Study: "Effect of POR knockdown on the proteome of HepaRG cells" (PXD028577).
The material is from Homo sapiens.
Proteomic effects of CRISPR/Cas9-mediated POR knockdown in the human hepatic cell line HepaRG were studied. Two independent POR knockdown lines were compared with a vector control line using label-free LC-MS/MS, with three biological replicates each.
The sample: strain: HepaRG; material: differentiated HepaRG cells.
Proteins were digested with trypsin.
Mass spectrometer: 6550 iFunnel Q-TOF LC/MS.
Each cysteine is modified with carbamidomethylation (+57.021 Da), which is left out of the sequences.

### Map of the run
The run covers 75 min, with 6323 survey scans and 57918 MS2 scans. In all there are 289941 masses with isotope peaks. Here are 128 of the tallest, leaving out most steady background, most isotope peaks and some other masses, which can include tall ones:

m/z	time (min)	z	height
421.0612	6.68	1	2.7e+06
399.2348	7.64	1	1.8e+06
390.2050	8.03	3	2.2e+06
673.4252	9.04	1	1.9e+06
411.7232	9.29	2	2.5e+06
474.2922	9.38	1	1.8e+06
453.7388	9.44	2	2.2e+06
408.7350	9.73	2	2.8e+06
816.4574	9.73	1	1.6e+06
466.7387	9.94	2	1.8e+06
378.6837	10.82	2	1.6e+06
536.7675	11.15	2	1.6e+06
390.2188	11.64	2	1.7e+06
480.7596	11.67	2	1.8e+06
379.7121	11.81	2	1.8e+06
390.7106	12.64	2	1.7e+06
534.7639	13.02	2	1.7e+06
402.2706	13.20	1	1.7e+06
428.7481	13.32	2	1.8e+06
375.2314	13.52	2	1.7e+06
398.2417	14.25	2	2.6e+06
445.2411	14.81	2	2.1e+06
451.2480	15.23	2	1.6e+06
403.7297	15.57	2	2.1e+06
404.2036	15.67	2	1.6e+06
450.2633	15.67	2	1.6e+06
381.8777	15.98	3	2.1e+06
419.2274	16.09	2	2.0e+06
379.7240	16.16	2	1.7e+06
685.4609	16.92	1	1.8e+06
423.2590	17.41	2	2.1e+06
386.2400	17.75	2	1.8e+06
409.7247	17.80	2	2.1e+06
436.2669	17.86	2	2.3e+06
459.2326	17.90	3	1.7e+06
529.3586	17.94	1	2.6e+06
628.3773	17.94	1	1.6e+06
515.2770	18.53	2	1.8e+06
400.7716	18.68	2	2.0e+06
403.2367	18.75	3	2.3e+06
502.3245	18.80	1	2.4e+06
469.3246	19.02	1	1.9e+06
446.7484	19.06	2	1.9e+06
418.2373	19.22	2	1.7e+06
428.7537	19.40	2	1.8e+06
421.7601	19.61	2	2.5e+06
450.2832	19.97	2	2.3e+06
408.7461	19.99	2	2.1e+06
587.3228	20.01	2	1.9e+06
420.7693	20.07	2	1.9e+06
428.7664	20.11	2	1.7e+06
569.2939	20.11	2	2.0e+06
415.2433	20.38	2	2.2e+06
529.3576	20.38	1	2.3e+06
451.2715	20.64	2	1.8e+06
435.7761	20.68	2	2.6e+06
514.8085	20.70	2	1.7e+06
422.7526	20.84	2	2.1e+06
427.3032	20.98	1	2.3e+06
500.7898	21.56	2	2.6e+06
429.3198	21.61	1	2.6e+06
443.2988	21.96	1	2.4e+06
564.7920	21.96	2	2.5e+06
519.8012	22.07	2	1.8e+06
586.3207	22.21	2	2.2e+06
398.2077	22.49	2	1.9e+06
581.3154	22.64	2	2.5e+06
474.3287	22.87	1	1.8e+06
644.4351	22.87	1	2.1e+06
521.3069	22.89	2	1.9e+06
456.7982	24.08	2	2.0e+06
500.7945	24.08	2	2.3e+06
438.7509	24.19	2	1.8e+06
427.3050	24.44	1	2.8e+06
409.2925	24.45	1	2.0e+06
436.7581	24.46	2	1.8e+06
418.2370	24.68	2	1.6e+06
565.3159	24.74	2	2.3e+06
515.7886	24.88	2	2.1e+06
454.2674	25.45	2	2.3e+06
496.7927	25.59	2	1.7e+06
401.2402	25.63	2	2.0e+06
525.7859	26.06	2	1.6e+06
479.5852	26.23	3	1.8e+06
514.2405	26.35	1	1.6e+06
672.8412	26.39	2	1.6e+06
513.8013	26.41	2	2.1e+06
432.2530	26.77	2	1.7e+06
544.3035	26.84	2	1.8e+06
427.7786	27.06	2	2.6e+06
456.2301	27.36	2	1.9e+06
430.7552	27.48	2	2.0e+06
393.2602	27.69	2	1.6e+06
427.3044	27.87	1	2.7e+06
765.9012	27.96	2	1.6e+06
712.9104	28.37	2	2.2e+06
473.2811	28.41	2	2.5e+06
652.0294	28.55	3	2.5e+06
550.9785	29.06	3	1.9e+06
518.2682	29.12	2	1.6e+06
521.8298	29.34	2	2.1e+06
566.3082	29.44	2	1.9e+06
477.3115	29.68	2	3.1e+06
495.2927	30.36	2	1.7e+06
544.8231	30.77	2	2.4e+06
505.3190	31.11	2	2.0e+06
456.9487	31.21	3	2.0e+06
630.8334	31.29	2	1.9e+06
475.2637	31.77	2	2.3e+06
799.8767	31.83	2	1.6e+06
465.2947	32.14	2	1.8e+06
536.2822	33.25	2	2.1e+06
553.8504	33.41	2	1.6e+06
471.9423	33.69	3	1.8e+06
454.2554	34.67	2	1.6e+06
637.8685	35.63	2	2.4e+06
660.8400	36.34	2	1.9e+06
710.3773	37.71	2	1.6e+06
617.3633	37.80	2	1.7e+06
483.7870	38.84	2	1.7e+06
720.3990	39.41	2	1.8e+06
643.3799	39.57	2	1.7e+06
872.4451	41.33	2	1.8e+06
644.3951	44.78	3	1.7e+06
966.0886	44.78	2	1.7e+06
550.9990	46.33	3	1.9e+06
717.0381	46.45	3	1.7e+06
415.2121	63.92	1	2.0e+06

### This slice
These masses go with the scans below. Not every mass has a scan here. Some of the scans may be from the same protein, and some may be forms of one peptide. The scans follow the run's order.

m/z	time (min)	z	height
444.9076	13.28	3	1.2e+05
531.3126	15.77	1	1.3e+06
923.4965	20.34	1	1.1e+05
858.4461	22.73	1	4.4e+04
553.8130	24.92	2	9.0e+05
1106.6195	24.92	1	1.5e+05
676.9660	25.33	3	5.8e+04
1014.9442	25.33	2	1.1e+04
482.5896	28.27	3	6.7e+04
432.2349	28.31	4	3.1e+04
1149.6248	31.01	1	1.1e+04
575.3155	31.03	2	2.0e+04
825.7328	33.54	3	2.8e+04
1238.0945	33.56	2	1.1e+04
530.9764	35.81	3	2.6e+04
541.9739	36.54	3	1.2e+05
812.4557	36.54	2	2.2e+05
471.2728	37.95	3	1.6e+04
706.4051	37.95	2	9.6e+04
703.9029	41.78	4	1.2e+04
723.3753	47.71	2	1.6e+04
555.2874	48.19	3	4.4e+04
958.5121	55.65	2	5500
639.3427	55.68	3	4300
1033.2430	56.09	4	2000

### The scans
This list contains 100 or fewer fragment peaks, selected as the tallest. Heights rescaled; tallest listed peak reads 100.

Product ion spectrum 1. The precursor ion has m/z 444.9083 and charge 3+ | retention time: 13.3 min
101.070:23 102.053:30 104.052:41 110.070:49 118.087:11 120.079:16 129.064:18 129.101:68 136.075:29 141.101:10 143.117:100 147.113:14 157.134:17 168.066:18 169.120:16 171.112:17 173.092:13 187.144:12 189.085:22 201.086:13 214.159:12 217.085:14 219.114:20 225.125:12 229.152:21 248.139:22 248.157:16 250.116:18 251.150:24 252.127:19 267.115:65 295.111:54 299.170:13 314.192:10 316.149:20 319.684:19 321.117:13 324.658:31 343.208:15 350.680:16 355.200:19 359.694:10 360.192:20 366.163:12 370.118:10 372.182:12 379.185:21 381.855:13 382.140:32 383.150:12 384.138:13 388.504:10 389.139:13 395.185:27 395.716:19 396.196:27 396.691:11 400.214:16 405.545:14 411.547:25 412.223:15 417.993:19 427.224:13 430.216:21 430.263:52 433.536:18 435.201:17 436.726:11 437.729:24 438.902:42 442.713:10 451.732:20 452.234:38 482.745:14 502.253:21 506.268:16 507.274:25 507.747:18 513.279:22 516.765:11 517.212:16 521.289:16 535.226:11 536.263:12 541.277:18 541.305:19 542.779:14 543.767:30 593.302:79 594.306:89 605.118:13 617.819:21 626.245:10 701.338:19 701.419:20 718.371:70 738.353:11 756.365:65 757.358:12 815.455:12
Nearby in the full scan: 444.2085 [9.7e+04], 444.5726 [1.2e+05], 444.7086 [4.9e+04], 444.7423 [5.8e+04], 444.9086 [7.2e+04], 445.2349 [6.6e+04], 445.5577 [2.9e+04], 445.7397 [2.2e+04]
Fragment ions:
147.11  y1
594.31  y6
452.23  y9²⁺
189.09  b2
430.26  b4
319.68  b6²⁺
129.10  y1-H2O
299.17  b3-H2O
412.22  b8-NH3²⁺
541.28  b11-H2O²⁺
438.90  prec-H2O³⁺
110.07  H immonium
Suggested sequence: TSKLHATTSTASK 0.50 or HLGGHEGTIPSKV picked at isotope +1 0.10
More than one sequence is compatible with the scan.
Likely co-fragmented peptide: MYSYPAR, charge 2, m/z 444.21; its peaks: b2 295.11, y3 343.21, b3 382.14, y4 506.27, y5 593.30, y6 756.37

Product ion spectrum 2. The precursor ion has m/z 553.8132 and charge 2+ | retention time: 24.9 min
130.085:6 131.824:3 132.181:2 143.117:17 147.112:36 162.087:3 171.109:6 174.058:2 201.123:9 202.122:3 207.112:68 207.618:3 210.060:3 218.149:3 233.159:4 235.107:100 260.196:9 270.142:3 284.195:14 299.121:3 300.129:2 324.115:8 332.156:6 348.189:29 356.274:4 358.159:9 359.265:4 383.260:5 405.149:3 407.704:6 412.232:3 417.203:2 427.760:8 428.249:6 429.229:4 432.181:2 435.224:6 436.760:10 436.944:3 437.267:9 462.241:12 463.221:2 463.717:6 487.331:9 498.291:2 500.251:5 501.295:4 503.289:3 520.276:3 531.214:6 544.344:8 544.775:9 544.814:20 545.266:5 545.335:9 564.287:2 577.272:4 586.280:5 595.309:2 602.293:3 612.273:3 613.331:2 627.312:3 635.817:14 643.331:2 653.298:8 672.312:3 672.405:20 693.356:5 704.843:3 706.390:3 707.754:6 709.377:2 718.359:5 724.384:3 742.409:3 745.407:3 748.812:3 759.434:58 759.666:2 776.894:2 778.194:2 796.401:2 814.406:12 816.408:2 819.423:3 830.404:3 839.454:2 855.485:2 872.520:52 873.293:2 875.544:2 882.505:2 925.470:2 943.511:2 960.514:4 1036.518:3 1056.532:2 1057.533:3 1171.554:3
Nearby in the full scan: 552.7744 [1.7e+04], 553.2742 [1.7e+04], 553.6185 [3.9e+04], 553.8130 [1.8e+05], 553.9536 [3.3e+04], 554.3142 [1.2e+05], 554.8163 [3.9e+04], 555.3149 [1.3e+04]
Fragment ions:
147.11  y1
260.20  y2
359.27  y3
544.34  y5
672.41  y6
759.43  y7
872.52  y8
436.76  y8²⁺
235.11  b2
348.19  b3
435.22  b4
960.51  b9
130.09  y1-NH3
742.41  y7-NH3
855.49  y8-NH3
427.76  y8-H2O²⁺
428.25  y8-NH3²⁺
501.30  y9-H2O²⁺
545.27  b5-H2O
602.29  b6-H2O
830.40  b8-NH3
207.11  a2
201.12  int. LS
Suggested sequence: SFLSQGQVLK 0.99

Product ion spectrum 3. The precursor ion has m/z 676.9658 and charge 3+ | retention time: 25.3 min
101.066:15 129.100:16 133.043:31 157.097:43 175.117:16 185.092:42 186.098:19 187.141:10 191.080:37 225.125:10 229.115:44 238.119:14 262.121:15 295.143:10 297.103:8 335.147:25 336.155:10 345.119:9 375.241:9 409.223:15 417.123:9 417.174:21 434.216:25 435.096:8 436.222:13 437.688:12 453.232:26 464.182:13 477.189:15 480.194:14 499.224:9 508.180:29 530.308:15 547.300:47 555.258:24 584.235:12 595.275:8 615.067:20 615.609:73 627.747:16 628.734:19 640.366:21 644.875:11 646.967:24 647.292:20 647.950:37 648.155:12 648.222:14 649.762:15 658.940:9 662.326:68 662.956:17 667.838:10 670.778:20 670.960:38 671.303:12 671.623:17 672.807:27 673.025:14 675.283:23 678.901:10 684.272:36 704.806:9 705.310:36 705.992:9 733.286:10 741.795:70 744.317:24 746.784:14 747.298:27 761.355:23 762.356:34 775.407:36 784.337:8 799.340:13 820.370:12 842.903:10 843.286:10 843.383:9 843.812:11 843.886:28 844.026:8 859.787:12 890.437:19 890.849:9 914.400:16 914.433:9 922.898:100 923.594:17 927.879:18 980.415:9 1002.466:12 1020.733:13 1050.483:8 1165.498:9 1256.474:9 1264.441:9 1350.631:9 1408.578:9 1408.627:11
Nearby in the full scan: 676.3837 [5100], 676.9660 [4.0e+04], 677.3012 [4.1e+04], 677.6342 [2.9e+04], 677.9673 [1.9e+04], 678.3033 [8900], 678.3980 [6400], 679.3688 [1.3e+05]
Fragment ions:
175.12  y1
335.15  y2
434.22  y3
547.30  y4
662.33  y5
775.41  y6
890.44  y7
1050.48  y8
1165.50  y9
647.29  y10²⁺
1408.63  y11
704.81  y11²⁺
761.36  y12²⁺
842.90  y13²⁺
922.90  y14²⁺
647.95  y15³⁺
185.09  b2
345.12  b3
508.18  b4
627.75  b10²⁺
684.27  b11²⁺
741.80  b12²⁺
927.88  b15²⁺
914.40  y14-NH3²⁺
675.28  b11-H2O²⁺
733.29  b12-NH3²⁺
157.10  a2
670.96  prec-H2O³⁺
671.30  prec-NH3³⁺
133.04  C(cam) immonium
Suggested sequence: SPCYIDKDCDLDIVCR 0.99

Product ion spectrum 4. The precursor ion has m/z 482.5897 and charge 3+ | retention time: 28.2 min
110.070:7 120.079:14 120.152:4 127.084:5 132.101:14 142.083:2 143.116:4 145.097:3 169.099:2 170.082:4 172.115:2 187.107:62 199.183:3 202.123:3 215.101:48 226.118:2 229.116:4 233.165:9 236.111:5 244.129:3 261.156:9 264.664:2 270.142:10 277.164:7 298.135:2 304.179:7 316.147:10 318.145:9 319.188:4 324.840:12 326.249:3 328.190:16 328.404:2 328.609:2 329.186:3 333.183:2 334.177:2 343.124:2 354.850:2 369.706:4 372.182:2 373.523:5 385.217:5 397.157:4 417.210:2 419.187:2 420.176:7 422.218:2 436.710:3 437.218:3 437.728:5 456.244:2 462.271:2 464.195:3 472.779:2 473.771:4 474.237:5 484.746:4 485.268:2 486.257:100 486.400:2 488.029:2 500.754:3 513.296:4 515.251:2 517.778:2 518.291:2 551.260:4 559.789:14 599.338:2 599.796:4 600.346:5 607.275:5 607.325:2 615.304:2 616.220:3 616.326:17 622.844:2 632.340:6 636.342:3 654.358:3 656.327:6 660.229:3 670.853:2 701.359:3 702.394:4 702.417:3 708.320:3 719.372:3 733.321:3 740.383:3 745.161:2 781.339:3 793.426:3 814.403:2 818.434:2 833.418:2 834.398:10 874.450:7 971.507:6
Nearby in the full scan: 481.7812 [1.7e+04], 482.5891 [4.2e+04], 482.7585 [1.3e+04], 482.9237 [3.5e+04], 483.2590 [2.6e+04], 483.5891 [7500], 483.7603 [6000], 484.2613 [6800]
Fragment ions:
277.16  y4²⁺
654.36  y5
874.45  y7
437.73  y7²⁺
971.51  y8
486.26  y8²⁺
559.79  y9²⁺
616.33  y10²⁺
215.10  b2
328.19  b3
607.33  y10-H2O²⁺
187.11  a2
318.15  int. PGY
110.07  H immonium
120.08  F immonium
Suggested sequence: DVLFPGYTHLQR 0.99

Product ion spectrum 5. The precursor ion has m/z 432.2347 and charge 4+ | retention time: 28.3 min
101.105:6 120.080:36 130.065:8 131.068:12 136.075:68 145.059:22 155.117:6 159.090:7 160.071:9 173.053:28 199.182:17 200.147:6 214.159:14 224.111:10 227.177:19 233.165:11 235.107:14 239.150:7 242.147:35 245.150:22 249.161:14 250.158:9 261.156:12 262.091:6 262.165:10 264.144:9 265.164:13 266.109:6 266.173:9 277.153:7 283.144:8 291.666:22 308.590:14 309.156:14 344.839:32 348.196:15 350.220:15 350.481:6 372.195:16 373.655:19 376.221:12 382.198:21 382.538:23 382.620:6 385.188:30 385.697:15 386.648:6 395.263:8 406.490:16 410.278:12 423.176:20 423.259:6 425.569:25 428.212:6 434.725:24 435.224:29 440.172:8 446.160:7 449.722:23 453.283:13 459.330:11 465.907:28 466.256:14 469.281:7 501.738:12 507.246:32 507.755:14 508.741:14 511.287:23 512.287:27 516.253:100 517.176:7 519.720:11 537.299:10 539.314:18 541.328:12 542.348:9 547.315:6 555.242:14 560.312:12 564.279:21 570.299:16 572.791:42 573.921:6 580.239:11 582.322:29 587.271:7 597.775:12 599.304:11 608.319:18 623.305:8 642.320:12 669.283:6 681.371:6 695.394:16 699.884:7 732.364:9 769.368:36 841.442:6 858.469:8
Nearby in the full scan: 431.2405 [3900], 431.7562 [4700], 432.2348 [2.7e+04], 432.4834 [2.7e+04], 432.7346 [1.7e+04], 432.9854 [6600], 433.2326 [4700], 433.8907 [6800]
Fragment ions: nothing assigned
Suggested sequence: not identified

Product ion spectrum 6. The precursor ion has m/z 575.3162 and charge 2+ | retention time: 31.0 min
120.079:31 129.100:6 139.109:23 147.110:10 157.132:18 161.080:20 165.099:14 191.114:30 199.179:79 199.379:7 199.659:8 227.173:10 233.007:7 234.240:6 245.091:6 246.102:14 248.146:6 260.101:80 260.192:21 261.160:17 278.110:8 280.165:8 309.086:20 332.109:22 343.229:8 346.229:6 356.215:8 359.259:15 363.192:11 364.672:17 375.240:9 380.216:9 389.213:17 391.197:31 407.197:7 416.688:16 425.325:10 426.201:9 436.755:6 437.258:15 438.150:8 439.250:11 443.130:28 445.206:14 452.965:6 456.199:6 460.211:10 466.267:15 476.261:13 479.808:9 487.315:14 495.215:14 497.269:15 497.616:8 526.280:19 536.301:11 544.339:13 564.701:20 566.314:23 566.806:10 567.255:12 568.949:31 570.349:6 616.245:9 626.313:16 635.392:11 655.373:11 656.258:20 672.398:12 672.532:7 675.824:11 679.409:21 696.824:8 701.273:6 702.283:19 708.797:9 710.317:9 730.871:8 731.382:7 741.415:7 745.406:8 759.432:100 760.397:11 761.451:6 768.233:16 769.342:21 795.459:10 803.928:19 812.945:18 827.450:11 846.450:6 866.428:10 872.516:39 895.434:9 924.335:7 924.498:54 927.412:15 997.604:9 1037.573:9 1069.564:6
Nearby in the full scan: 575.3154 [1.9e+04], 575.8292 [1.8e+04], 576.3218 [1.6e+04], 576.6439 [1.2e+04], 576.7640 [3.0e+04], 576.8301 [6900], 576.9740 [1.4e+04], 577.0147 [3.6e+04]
Compared with scan 2, the neutral mass is about 43.01 Da heavier. The peaks in common include scan 2's y1, y2, y3, y5, y6, y7, y8 and y8²⁺. Shifted by that mass: that scan's b2 to 278.11, b3 to 391.20.
Fragment ions:
147.11  y1
260.19  y2
359.26  y3
487.32  y4
544.34  y5
672.40  y6
759.43  y7
380.22  y7²⁺
872.52  y8
436.76  y8²⁺
278.11  b2
391.20  b3
129.10  y1-H2O
655.37  y6-NH3
741.42  y7-H2O
260.10  b2-H2O
460.21  b4-H2O
363.19  a3
566.31  prec-H2O²⁺
566.81  prec-NH3²⁺
120.08  F immonium
Suggested sequence: [Carbamyl]-SFLSQGQVLK 0.90

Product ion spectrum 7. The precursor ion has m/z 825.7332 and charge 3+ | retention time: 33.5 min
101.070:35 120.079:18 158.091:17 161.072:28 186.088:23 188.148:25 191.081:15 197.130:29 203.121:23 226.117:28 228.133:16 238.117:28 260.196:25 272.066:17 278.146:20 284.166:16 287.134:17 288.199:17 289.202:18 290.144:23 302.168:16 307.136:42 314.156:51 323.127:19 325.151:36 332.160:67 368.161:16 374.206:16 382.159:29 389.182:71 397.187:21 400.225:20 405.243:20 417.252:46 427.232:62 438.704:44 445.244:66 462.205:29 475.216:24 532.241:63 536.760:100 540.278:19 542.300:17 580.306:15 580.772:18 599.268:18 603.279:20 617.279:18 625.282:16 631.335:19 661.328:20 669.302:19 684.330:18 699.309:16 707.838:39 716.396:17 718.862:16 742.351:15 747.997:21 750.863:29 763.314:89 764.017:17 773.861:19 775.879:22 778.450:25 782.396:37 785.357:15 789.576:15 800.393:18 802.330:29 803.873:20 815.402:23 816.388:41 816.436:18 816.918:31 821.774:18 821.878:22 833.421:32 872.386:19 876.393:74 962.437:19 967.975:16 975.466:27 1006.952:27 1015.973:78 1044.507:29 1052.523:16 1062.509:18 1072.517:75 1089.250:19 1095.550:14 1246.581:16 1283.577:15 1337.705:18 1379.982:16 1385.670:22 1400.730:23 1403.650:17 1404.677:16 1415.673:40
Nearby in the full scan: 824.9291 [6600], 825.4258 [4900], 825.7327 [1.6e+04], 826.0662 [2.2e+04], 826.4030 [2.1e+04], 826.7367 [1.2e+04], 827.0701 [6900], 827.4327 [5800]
Fragment ions:
290.14  y2
238.12  y4²⁺
532.24  y5
603.28  y6
763.31  y7
382.16  y7²⁺
876.39  y8
438.70  y8²⁺
975.47  y9
1072.52  y10
536.76  y10²⁺
1246.58  y12
707.84  y14²⁺
821.88  y16²⁺
1015.97  y19²⁺
332.16  b3
445.24  b4
542.30  b5
833.42  b7
1403.65  b13
158.09  y1-NH3
1006.95  y19-H2O²⁺
314.16  b3-H2O
427.23  b4-H2O
815.40  b7-H2O
816.39  b7-NH3
1385.67  b13-H2O
203.12  a2
417.25  a4
186.09  int. GQ
197.13  int. PV
226.12  int. QP
374.21  int. IPY
389.18  int. PYQ
397.19  int. PMPA
101.07  Q immonium
Suggested sequence: VMTIPYQPMPASSPVICAGGQDR 0.99

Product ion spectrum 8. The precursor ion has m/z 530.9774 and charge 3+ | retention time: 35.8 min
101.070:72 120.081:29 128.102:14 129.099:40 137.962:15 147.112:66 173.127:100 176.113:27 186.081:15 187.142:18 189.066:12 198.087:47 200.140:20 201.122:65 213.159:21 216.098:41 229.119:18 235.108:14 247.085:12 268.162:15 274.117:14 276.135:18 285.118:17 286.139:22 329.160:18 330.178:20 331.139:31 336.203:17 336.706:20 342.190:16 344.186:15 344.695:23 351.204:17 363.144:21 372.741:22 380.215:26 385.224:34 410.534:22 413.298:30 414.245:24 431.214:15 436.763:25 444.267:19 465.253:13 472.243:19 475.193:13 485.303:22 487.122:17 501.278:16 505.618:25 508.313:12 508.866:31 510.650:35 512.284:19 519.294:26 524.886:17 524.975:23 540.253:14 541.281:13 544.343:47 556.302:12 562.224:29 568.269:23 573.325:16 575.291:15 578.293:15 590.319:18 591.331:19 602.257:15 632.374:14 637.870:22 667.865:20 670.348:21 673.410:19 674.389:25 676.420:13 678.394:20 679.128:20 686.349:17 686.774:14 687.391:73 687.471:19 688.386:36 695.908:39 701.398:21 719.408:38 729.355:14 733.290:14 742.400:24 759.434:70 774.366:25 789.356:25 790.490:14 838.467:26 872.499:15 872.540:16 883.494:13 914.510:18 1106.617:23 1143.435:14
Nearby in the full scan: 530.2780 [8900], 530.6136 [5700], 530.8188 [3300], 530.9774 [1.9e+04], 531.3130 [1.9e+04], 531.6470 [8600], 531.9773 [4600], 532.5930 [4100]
Against scan 6, this peptide measures about 441.29 Da heavier. Recurring here: that scan's y1, y5, y7, y7²⁺ and y8²⁺. Moved by the same mass: scan 6's b2 to 719.41 (b6 here).
Fragment ions:
147.11  y1
544.34  y5
336.71  y6²⁺
759.43  y7
380.22  y7²⁺
436.76  y8²⁺
1106.62  y10
695.91  y12²⁺
201.12  b2
485.30  b4
719.41  b6
742.40  y7-NH3
687.39  y12-NH3²⁺
701.40  b6-H2O
351.20  b6-H2O²⁺
173.13  a2
524.98  prec-H2O³⁺
519.29  int. LK[Carbamyl]SF
101.07  Q immonium
120.08  F immonium
Suggested sequence: TVLK[Carbamyl]SFLSQGQVLK 0.80

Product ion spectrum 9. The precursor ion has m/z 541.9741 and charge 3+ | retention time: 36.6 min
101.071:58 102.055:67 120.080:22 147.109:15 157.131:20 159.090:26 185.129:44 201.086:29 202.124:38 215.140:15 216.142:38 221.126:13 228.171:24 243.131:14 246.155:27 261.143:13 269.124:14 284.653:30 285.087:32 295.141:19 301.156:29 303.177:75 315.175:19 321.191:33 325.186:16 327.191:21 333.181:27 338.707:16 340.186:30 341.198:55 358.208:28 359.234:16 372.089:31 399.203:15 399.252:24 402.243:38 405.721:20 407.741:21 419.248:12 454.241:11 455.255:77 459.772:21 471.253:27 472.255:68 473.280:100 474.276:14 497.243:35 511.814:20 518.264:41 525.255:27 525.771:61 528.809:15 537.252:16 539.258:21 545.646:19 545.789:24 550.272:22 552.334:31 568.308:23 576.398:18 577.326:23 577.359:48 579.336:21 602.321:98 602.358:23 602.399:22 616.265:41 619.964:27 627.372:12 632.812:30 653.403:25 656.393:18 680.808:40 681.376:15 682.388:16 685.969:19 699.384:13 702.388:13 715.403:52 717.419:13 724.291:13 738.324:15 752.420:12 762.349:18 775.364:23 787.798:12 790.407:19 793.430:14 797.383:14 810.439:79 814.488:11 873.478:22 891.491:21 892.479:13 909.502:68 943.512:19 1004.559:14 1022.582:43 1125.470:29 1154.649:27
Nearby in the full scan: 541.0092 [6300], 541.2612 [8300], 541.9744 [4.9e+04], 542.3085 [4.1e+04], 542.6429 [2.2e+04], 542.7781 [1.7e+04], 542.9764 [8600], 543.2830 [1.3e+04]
Fragment ions:
303.18  y2
402.24  y3
473.28  y4
602.32  y5
715.40  y6
358.21  y6²⁺
814.49  y7
407.74  y7²⁺
943.51  y8
472.26  y8²⁺
528.81  y9²⁺
577.33  y10²⁺
185.13  b2
471.25  b5
568.31  b6
681.38  b7
810.44  b8
909.50  b9
1022.58  b10
325.19  b4-H2O
891.49  b9-H2O
892.48  b9-NH3
1004.56  b10-H2O
157.13  a2
340.19  int. PLE
552.33  int. PLEVL
101.07  Q immonium
102.06  E immonium
Suggested sequence: LAGTQPLEVLEAVQR 0.99

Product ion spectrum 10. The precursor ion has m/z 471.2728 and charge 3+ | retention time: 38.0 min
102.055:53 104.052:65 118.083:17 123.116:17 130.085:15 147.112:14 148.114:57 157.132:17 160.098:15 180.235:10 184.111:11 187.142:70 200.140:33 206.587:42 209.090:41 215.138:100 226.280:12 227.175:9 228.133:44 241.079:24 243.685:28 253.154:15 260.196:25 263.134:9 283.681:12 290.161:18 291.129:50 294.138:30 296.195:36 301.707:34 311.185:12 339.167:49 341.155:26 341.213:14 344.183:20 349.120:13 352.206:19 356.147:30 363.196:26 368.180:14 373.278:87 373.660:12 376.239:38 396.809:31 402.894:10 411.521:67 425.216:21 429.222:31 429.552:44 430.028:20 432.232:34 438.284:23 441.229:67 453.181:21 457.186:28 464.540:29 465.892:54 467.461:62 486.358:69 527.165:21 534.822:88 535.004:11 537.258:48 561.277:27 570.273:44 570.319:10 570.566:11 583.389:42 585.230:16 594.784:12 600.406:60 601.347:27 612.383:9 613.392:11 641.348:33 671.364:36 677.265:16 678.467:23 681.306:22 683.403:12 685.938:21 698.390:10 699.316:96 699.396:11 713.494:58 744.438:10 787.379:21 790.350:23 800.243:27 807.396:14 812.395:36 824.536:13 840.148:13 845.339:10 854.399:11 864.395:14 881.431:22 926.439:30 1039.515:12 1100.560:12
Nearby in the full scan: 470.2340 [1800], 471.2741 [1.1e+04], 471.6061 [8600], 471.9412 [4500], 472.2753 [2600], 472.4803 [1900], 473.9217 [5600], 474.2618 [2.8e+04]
Fragment ions:
147.11  y1
260.20  y2
373.28  y3
187.14  y3²⁺
486.36  y4
243.69  y4²⁺
600.41  y5
713.49  y6
534.82  y9²⁺
215.14  b2
344.18  b3
441.23  b4
570.27  b5
699.32  b6
812.40  b7
926.44  b8
1039.52  b9
130.09  y1-NH3
681.31  b6-H2O
102.06  E immonium
Suggested sequence: TLEPEELNLILK 0.99

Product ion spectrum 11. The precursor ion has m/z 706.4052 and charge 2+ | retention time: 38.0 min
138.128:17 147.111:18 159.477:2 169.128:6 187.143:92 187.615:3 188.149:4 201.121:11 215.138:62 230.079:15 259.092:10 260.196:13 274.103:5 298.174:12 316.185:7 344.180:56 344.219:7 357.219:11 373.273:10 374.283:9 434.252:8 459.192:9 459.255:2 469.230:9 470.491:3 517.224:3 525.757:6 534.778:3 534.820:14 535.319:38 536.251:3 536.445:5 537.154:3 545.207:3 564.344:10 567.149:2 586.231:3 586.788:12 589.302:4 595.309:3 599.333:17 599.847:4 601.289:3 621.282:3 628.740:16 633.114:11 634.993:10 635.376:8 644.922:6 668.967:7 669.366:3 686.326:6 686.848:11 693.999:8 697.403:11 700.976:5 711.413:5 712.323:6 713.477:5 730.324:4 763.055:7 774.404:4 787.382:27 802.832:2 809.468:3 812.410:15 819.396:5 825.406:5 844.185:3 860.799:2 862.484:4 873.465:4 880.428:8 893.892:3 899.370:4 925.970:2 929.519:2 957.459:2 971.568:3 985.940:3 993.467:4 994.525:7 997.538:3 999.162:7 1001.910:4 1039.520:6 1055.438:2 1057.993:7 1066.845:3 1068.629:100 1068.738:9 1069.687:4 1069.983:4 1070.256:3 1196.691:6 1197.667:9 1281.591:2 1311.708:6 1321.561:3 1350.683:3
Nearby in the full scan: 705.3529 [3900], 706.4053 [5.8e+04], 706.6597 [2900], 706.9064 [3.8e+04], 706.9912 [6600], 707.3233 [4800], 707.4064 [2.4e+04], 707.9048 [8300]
The same neutral mass as scan 10, at another charge and at about the same time. The peaks in common include scan 10's b2, b3, b7, b9, y1, y2 and y9²⁺.
Fragment ions:
147.11  y1
260.20  y2
971.57  y8
1068.63  y9
534.82  y9²⁺
1197.67  y10
599.33  y10²⁺
215.14  b2
344.18  b3
812.41  b7
1039.52  b9
187.14  a2
316.19  a3
697.40  prec-H2O²⁺
259.09  int. EE
469.23  int. LEPE
Suggested sequence: TLEPEELNLILK 0.99

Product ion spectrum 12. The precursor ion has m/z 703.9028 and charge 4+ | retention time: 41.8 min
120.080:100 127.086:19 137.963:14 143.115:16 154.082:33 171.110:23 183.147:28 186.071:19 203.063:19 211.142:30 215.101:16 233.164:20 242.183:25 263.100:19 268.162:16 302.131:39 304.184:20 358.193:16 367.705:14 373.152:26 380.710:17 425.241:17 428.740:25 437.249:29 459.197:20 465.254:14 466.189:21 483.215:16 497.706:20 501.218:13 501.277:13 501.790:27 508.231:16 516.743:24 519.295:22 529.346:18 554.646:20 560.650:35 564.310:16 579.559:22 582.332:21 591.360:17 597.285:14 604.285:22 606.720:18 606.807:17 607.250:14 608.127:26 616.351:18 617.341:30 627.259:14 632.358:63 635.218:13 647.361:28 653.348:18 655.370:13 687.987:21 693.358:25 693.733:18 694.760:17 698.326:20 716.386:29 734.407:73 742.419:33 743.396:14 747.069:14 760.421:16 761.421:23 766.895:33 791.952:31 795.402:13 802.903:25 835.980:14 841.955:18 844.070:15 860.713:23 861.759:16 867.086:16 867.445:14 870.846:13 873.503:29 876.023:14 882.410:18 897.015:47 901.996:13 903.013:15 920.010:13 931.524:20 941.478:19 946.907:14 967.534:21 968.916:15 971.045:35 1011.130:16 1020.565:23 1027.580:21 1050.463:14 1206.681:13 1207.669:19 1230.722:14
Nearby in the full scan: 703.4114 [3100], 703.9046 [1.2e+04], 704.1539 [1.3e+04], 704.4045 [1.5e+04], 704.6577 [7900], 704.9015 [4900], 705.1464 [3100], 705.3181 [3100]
Fragment ions:
632.36  y6
760.42  y7
380.71  y7²⁺
873.50  y8
437.25  y8²⁺
1020.57  y9
1230.72  y11
693.73  y20³⁺
508.23  b4
734.41  b6
367.71  b6²⁺
791.95  b15²⁺
560.65  b16³⁺
897.02  b17²⁺
647.36  b18³⁺
358.19  y3-NH3
742.42  y7-H2O
743.40  y7-NH3
428.74  y8-NH3²⁺
501.79  y9-H2O²⁺
716.39  b6-H2O
120.08  F immonium
Suggested sequence: KSEYLLPVAPSKPTAPIFLQGLSDLK 0.90

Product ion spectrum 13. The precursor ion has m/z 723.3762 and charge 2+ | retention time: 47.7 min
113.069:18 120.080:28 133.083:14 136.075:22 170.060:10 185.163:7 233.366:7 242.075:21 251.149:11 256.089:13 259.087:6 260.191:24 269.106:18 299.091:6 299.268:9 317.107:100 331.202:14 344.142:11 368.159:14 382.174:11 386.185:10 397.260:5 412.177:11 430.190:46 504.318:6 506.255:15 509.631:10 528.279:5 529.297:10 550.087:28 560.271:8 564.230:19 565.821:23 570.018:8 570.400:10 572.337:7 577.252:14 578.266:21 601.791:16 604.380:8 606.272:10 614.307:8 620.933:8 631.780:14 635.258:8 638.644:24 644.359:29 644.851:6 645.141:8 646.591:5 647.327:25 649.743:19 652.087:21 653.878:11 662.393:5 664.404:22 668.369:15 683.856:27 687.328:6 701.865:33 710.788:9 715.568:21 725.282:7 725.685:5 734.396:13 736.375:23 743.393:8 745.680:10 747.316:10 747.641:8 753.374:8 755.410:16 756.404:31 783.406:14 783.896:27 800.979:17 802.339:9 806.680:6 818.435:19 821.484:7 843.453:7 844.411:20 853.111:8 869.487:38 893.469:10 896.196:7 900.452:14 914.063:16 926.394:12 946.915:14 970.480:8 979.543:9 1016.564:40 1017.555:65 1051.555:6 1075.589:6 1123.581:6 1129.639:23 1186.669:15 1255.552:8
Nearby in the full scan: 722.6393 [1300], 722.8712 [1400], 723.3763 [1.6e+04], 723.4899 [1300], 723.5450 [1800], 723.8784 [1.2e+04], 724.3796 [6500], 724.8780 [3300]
Fragment ions:
397.26  y3
756.40  y6
869.49  y7
1016.56  y8
1129.64  y9
1186.67  y10
644.36  y11²⁺
317.11  b3
430.19  b4
577.25  b5
242.08  b2-H2O
412.18  b4-H2O
900.45  b8-H2O
120.08  F immonium
Suggested sequence: [Carbamyl]-DTGIFLDLMHLK 0.90

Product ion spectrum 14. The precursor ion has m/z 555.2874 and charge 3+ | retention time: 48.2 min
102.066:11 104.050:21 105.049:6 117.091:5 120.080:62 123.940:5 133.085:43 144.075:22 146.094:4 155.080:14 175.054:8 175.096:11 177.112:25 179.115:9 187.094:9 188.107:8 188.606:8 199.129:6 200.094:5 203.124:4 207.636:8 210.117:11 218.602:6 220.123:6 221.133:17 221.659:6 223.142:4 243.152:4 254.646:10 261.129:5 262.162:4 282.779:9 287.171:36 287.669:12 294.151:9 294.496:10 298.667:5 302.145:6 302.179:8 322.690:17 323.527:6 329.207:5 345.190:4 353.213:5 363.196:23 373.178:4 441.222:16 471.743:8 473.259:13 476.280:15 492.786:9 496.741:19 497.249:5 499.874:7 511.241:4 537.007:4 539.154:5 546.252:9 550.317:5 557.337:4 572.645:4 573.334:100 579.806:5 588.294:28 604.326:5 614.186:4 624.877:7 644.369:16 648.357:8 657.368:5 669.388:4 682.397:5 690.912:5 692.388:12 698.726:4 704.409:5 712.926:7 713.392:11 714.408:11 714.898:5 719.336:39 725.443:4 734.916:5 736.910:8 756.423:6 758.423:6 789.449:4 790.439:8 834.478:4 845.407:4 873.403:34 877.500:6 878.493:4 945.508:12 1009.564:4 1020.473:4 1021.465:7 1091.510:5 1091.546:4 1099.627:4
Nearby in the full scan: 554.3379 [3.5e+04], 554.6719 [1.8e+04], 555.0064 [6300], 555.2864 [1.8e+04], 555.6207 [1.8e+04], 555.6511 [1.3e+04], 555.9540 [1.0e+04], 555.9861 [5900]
Fragment ions:
363.20  y3
476.28  y4
573.33  y5
287.17  y5²⁺
644.37  y6
322.69  y6²⁺
1020.47  b9
1091.51  b10
546.25  b10²⁺
345.19  y3-H2O
353.21  int. AAPI
104.05  M immonium
Suggested sequence: ELSSMKICAAPITSR 0.30 or ELSSMKICAAIPTSR 0.30
These differ by one swap of neighbours.

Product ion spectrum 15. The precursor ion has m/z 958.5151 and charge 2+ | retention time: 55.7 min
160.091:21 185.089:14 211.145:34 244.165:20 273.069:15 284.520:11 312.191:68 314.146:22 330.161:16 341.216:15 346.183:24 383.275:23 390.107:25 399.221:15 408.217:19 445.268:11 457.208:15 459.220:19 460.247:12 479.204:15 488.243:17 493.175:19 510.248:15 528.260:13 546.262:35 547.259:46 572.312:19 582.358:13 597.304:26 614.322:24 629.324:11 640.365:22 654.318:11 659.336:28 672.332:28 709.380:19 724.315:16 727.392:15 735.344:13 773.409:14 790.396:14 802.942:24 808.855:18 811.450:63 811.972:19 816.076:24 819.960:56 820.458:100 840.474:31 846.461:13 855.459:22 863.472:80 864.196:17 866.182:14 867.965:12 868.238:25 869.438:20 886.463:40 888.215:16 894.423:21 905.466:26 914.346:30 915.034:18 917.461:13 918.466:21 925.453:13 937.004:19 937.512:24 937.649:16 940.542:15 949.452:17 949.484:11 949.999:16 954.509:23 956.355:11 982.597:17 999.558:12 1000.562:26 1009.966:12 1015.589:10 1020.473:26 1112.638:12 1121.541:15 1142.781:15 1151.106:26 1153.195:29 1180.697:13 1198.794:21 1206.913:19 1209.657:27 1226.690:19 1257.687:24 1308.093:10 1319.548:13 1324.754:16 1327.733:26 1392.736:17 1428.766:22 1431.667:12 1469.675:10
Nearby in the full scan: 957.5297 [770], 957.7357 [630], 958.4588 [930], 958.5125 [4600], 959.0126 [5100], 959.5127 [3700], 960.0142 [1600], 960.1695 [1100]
Fragment ions:
346.18  y3
546.26  y5
659.34  y6
886.46  y8
999.56  y9
1112.64  y10
1226.69  y11
1327.73  y12
1428.77  y13
819.96  y15²⁺
863.47  y16²⁺
488.24  b4
917.46  b8
1257.69  b11
457.21  y4-H2O
528.26  y5-H2O
869.44  y8-NH3
1209.66  y11-NH3
811.45  y15-NH3²⁺
672.33  b6-H2O
950.00  prec-NH3²⁺
312.19  int. PLT
341.22  int. NLI
399.22  int. SPLT
640.37  int. PLTTNL
820.46  y15²⁺+i
Suggested sequence: [Carbamyl]-FSPLTTNLINLLAENGR 0.85

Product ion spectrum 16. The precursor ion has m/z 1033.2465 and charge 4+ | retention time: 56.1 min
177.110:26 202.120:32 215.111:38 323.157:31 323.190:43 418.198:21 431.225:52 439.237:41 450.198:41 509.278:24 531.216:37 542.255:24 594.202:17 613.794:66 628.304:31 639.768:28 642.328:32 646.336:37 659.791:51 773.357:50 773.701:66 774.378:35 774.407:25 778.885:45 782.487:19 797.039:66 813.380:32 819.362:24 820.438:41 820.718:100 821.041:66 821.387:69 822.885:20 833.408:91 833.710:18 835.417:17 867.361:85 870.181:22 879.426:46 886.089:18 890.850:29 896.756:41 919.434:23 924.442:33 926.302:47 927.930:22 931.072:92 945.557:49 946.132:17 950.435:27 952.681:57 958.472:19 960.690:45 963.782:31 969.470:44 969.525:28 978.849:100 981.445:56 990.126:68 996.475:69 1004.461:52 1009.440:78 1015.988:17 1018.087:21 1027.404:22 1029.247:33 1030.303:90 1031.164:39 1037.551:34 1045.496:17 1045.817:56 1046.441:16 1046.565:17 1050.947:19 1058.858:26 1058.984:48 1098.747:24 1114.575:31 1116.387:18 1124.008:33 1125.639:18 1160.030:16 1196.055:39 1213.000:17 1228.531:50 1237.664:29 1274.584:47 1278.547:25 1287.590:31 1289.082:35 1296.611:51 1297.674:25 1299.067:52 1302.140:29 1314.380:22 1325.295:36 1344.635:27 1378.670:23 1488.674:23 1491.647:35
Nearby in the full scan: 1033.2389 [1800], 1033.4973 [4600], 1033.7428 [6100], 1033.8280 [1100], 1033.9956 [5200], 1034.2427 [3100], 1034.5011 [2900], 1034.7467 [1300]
Fragment ions:
418.20  y3
833.41  y8
996.48  y9
1296.61  y12
778.89  y14²⁺
1278.55  b11
1488.67  b13
813.38  b14²⁺
1124.01  b19²⁺
773.36  b20³⁺
797.04  b21³⁺
820.72  b22³⁺
1287.59  b23²⁺
1045.50  b28³⁺
Suggested sequence: CPHPLTFDVN[Ammonia-loss]NPLHLDYVMAAANLFAQTYGLTGSQDR 0.20 or CPHPLTFDVNN[Ammonia-loss]PLHLDYVMAAANLFAQTYGLTGSQDR 0.20
The peaks do not settle the modification site.

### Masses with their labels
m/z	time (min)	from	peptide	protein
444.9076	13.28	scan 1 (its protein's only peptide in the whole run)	TSKLHATTSTASK (uncertain)	ZNF280C, if the peptide is right (rests on one peptide)
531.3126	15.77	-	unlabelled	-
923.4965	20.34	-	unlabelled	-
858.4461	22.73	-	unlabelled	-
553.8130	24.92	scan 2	SFLSQGQVLK	ATP5PO
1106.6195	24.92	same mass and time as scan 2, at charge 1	SFLSQGQVLK	ATP5PO
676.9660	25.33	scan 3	SPCYIDKDCDLDIVCR	ALDH3A2
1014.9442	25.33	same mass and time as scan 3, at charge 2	SPCYIDKDCDLDIVCR	ALDH3A2
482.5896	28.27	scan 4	DVLFPGYTHLQR	ASL
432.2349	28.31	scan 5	unlabelled	-
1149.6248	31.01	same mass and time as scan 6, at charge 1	[Carbamyl]-SFLSQGQVLK	ATP5PO
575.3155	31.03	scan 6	[Carbamyl]-SFLSQGQVLK	ATP5PO
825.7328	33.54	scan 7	VMTIPYQPMPASSPVICAGGQDR	PCBP1
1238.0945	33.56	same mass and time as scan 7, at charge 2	VMTIPYQPMPASSPVICAGGQDR	PCBP1
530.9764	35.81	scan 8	TVLK[Carbamyl]SFLSQGQVLK (uncertain)	ATP5PO, if the peptide is right
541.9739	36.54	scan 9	LAGTQPLEVLEAVQR	UBA1
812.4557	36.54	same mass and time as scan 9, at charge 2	LAGTQPLEVLEAVQR	UBA1
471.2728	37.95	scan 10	TLEPEELNLILK	SULT2A1
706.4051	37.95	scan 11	TLEPEELNLILK	SULT2A1
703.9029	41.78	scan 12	KSEYLLPVAPSKPTAPIFLQGLSDLK	MYLK
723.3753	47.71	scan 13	[Carbamyl]-DTGIFLDLMHLK	XRCC6
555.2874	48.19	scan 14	ELSSMKICAAPITSR (only a guess)	-
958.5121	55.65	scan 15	[Carbamyl]-FSPLTTNLINLLAENGR	ATP5PO
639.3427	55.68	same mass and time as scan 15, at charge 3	[Carbamyl]-FSPLTTNLINLLAENGR	ATP5PO
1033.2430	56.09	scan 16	CPHPLTFDVN[Ammonia-loss]NPLHLDYVMAAANLFAQTYGLTGSQDR (only a guess)	UBA1, if the peptide is right

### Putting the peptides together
- Scans 2, 6 and 15: 2 peptides of ATP synthase peripheral stalk subunit OSCP, mitochondrial (ATP5PO, P48047). These scans cover residues 101-117 and 163-172 of its 213 residues. Scan 8 may belong here too.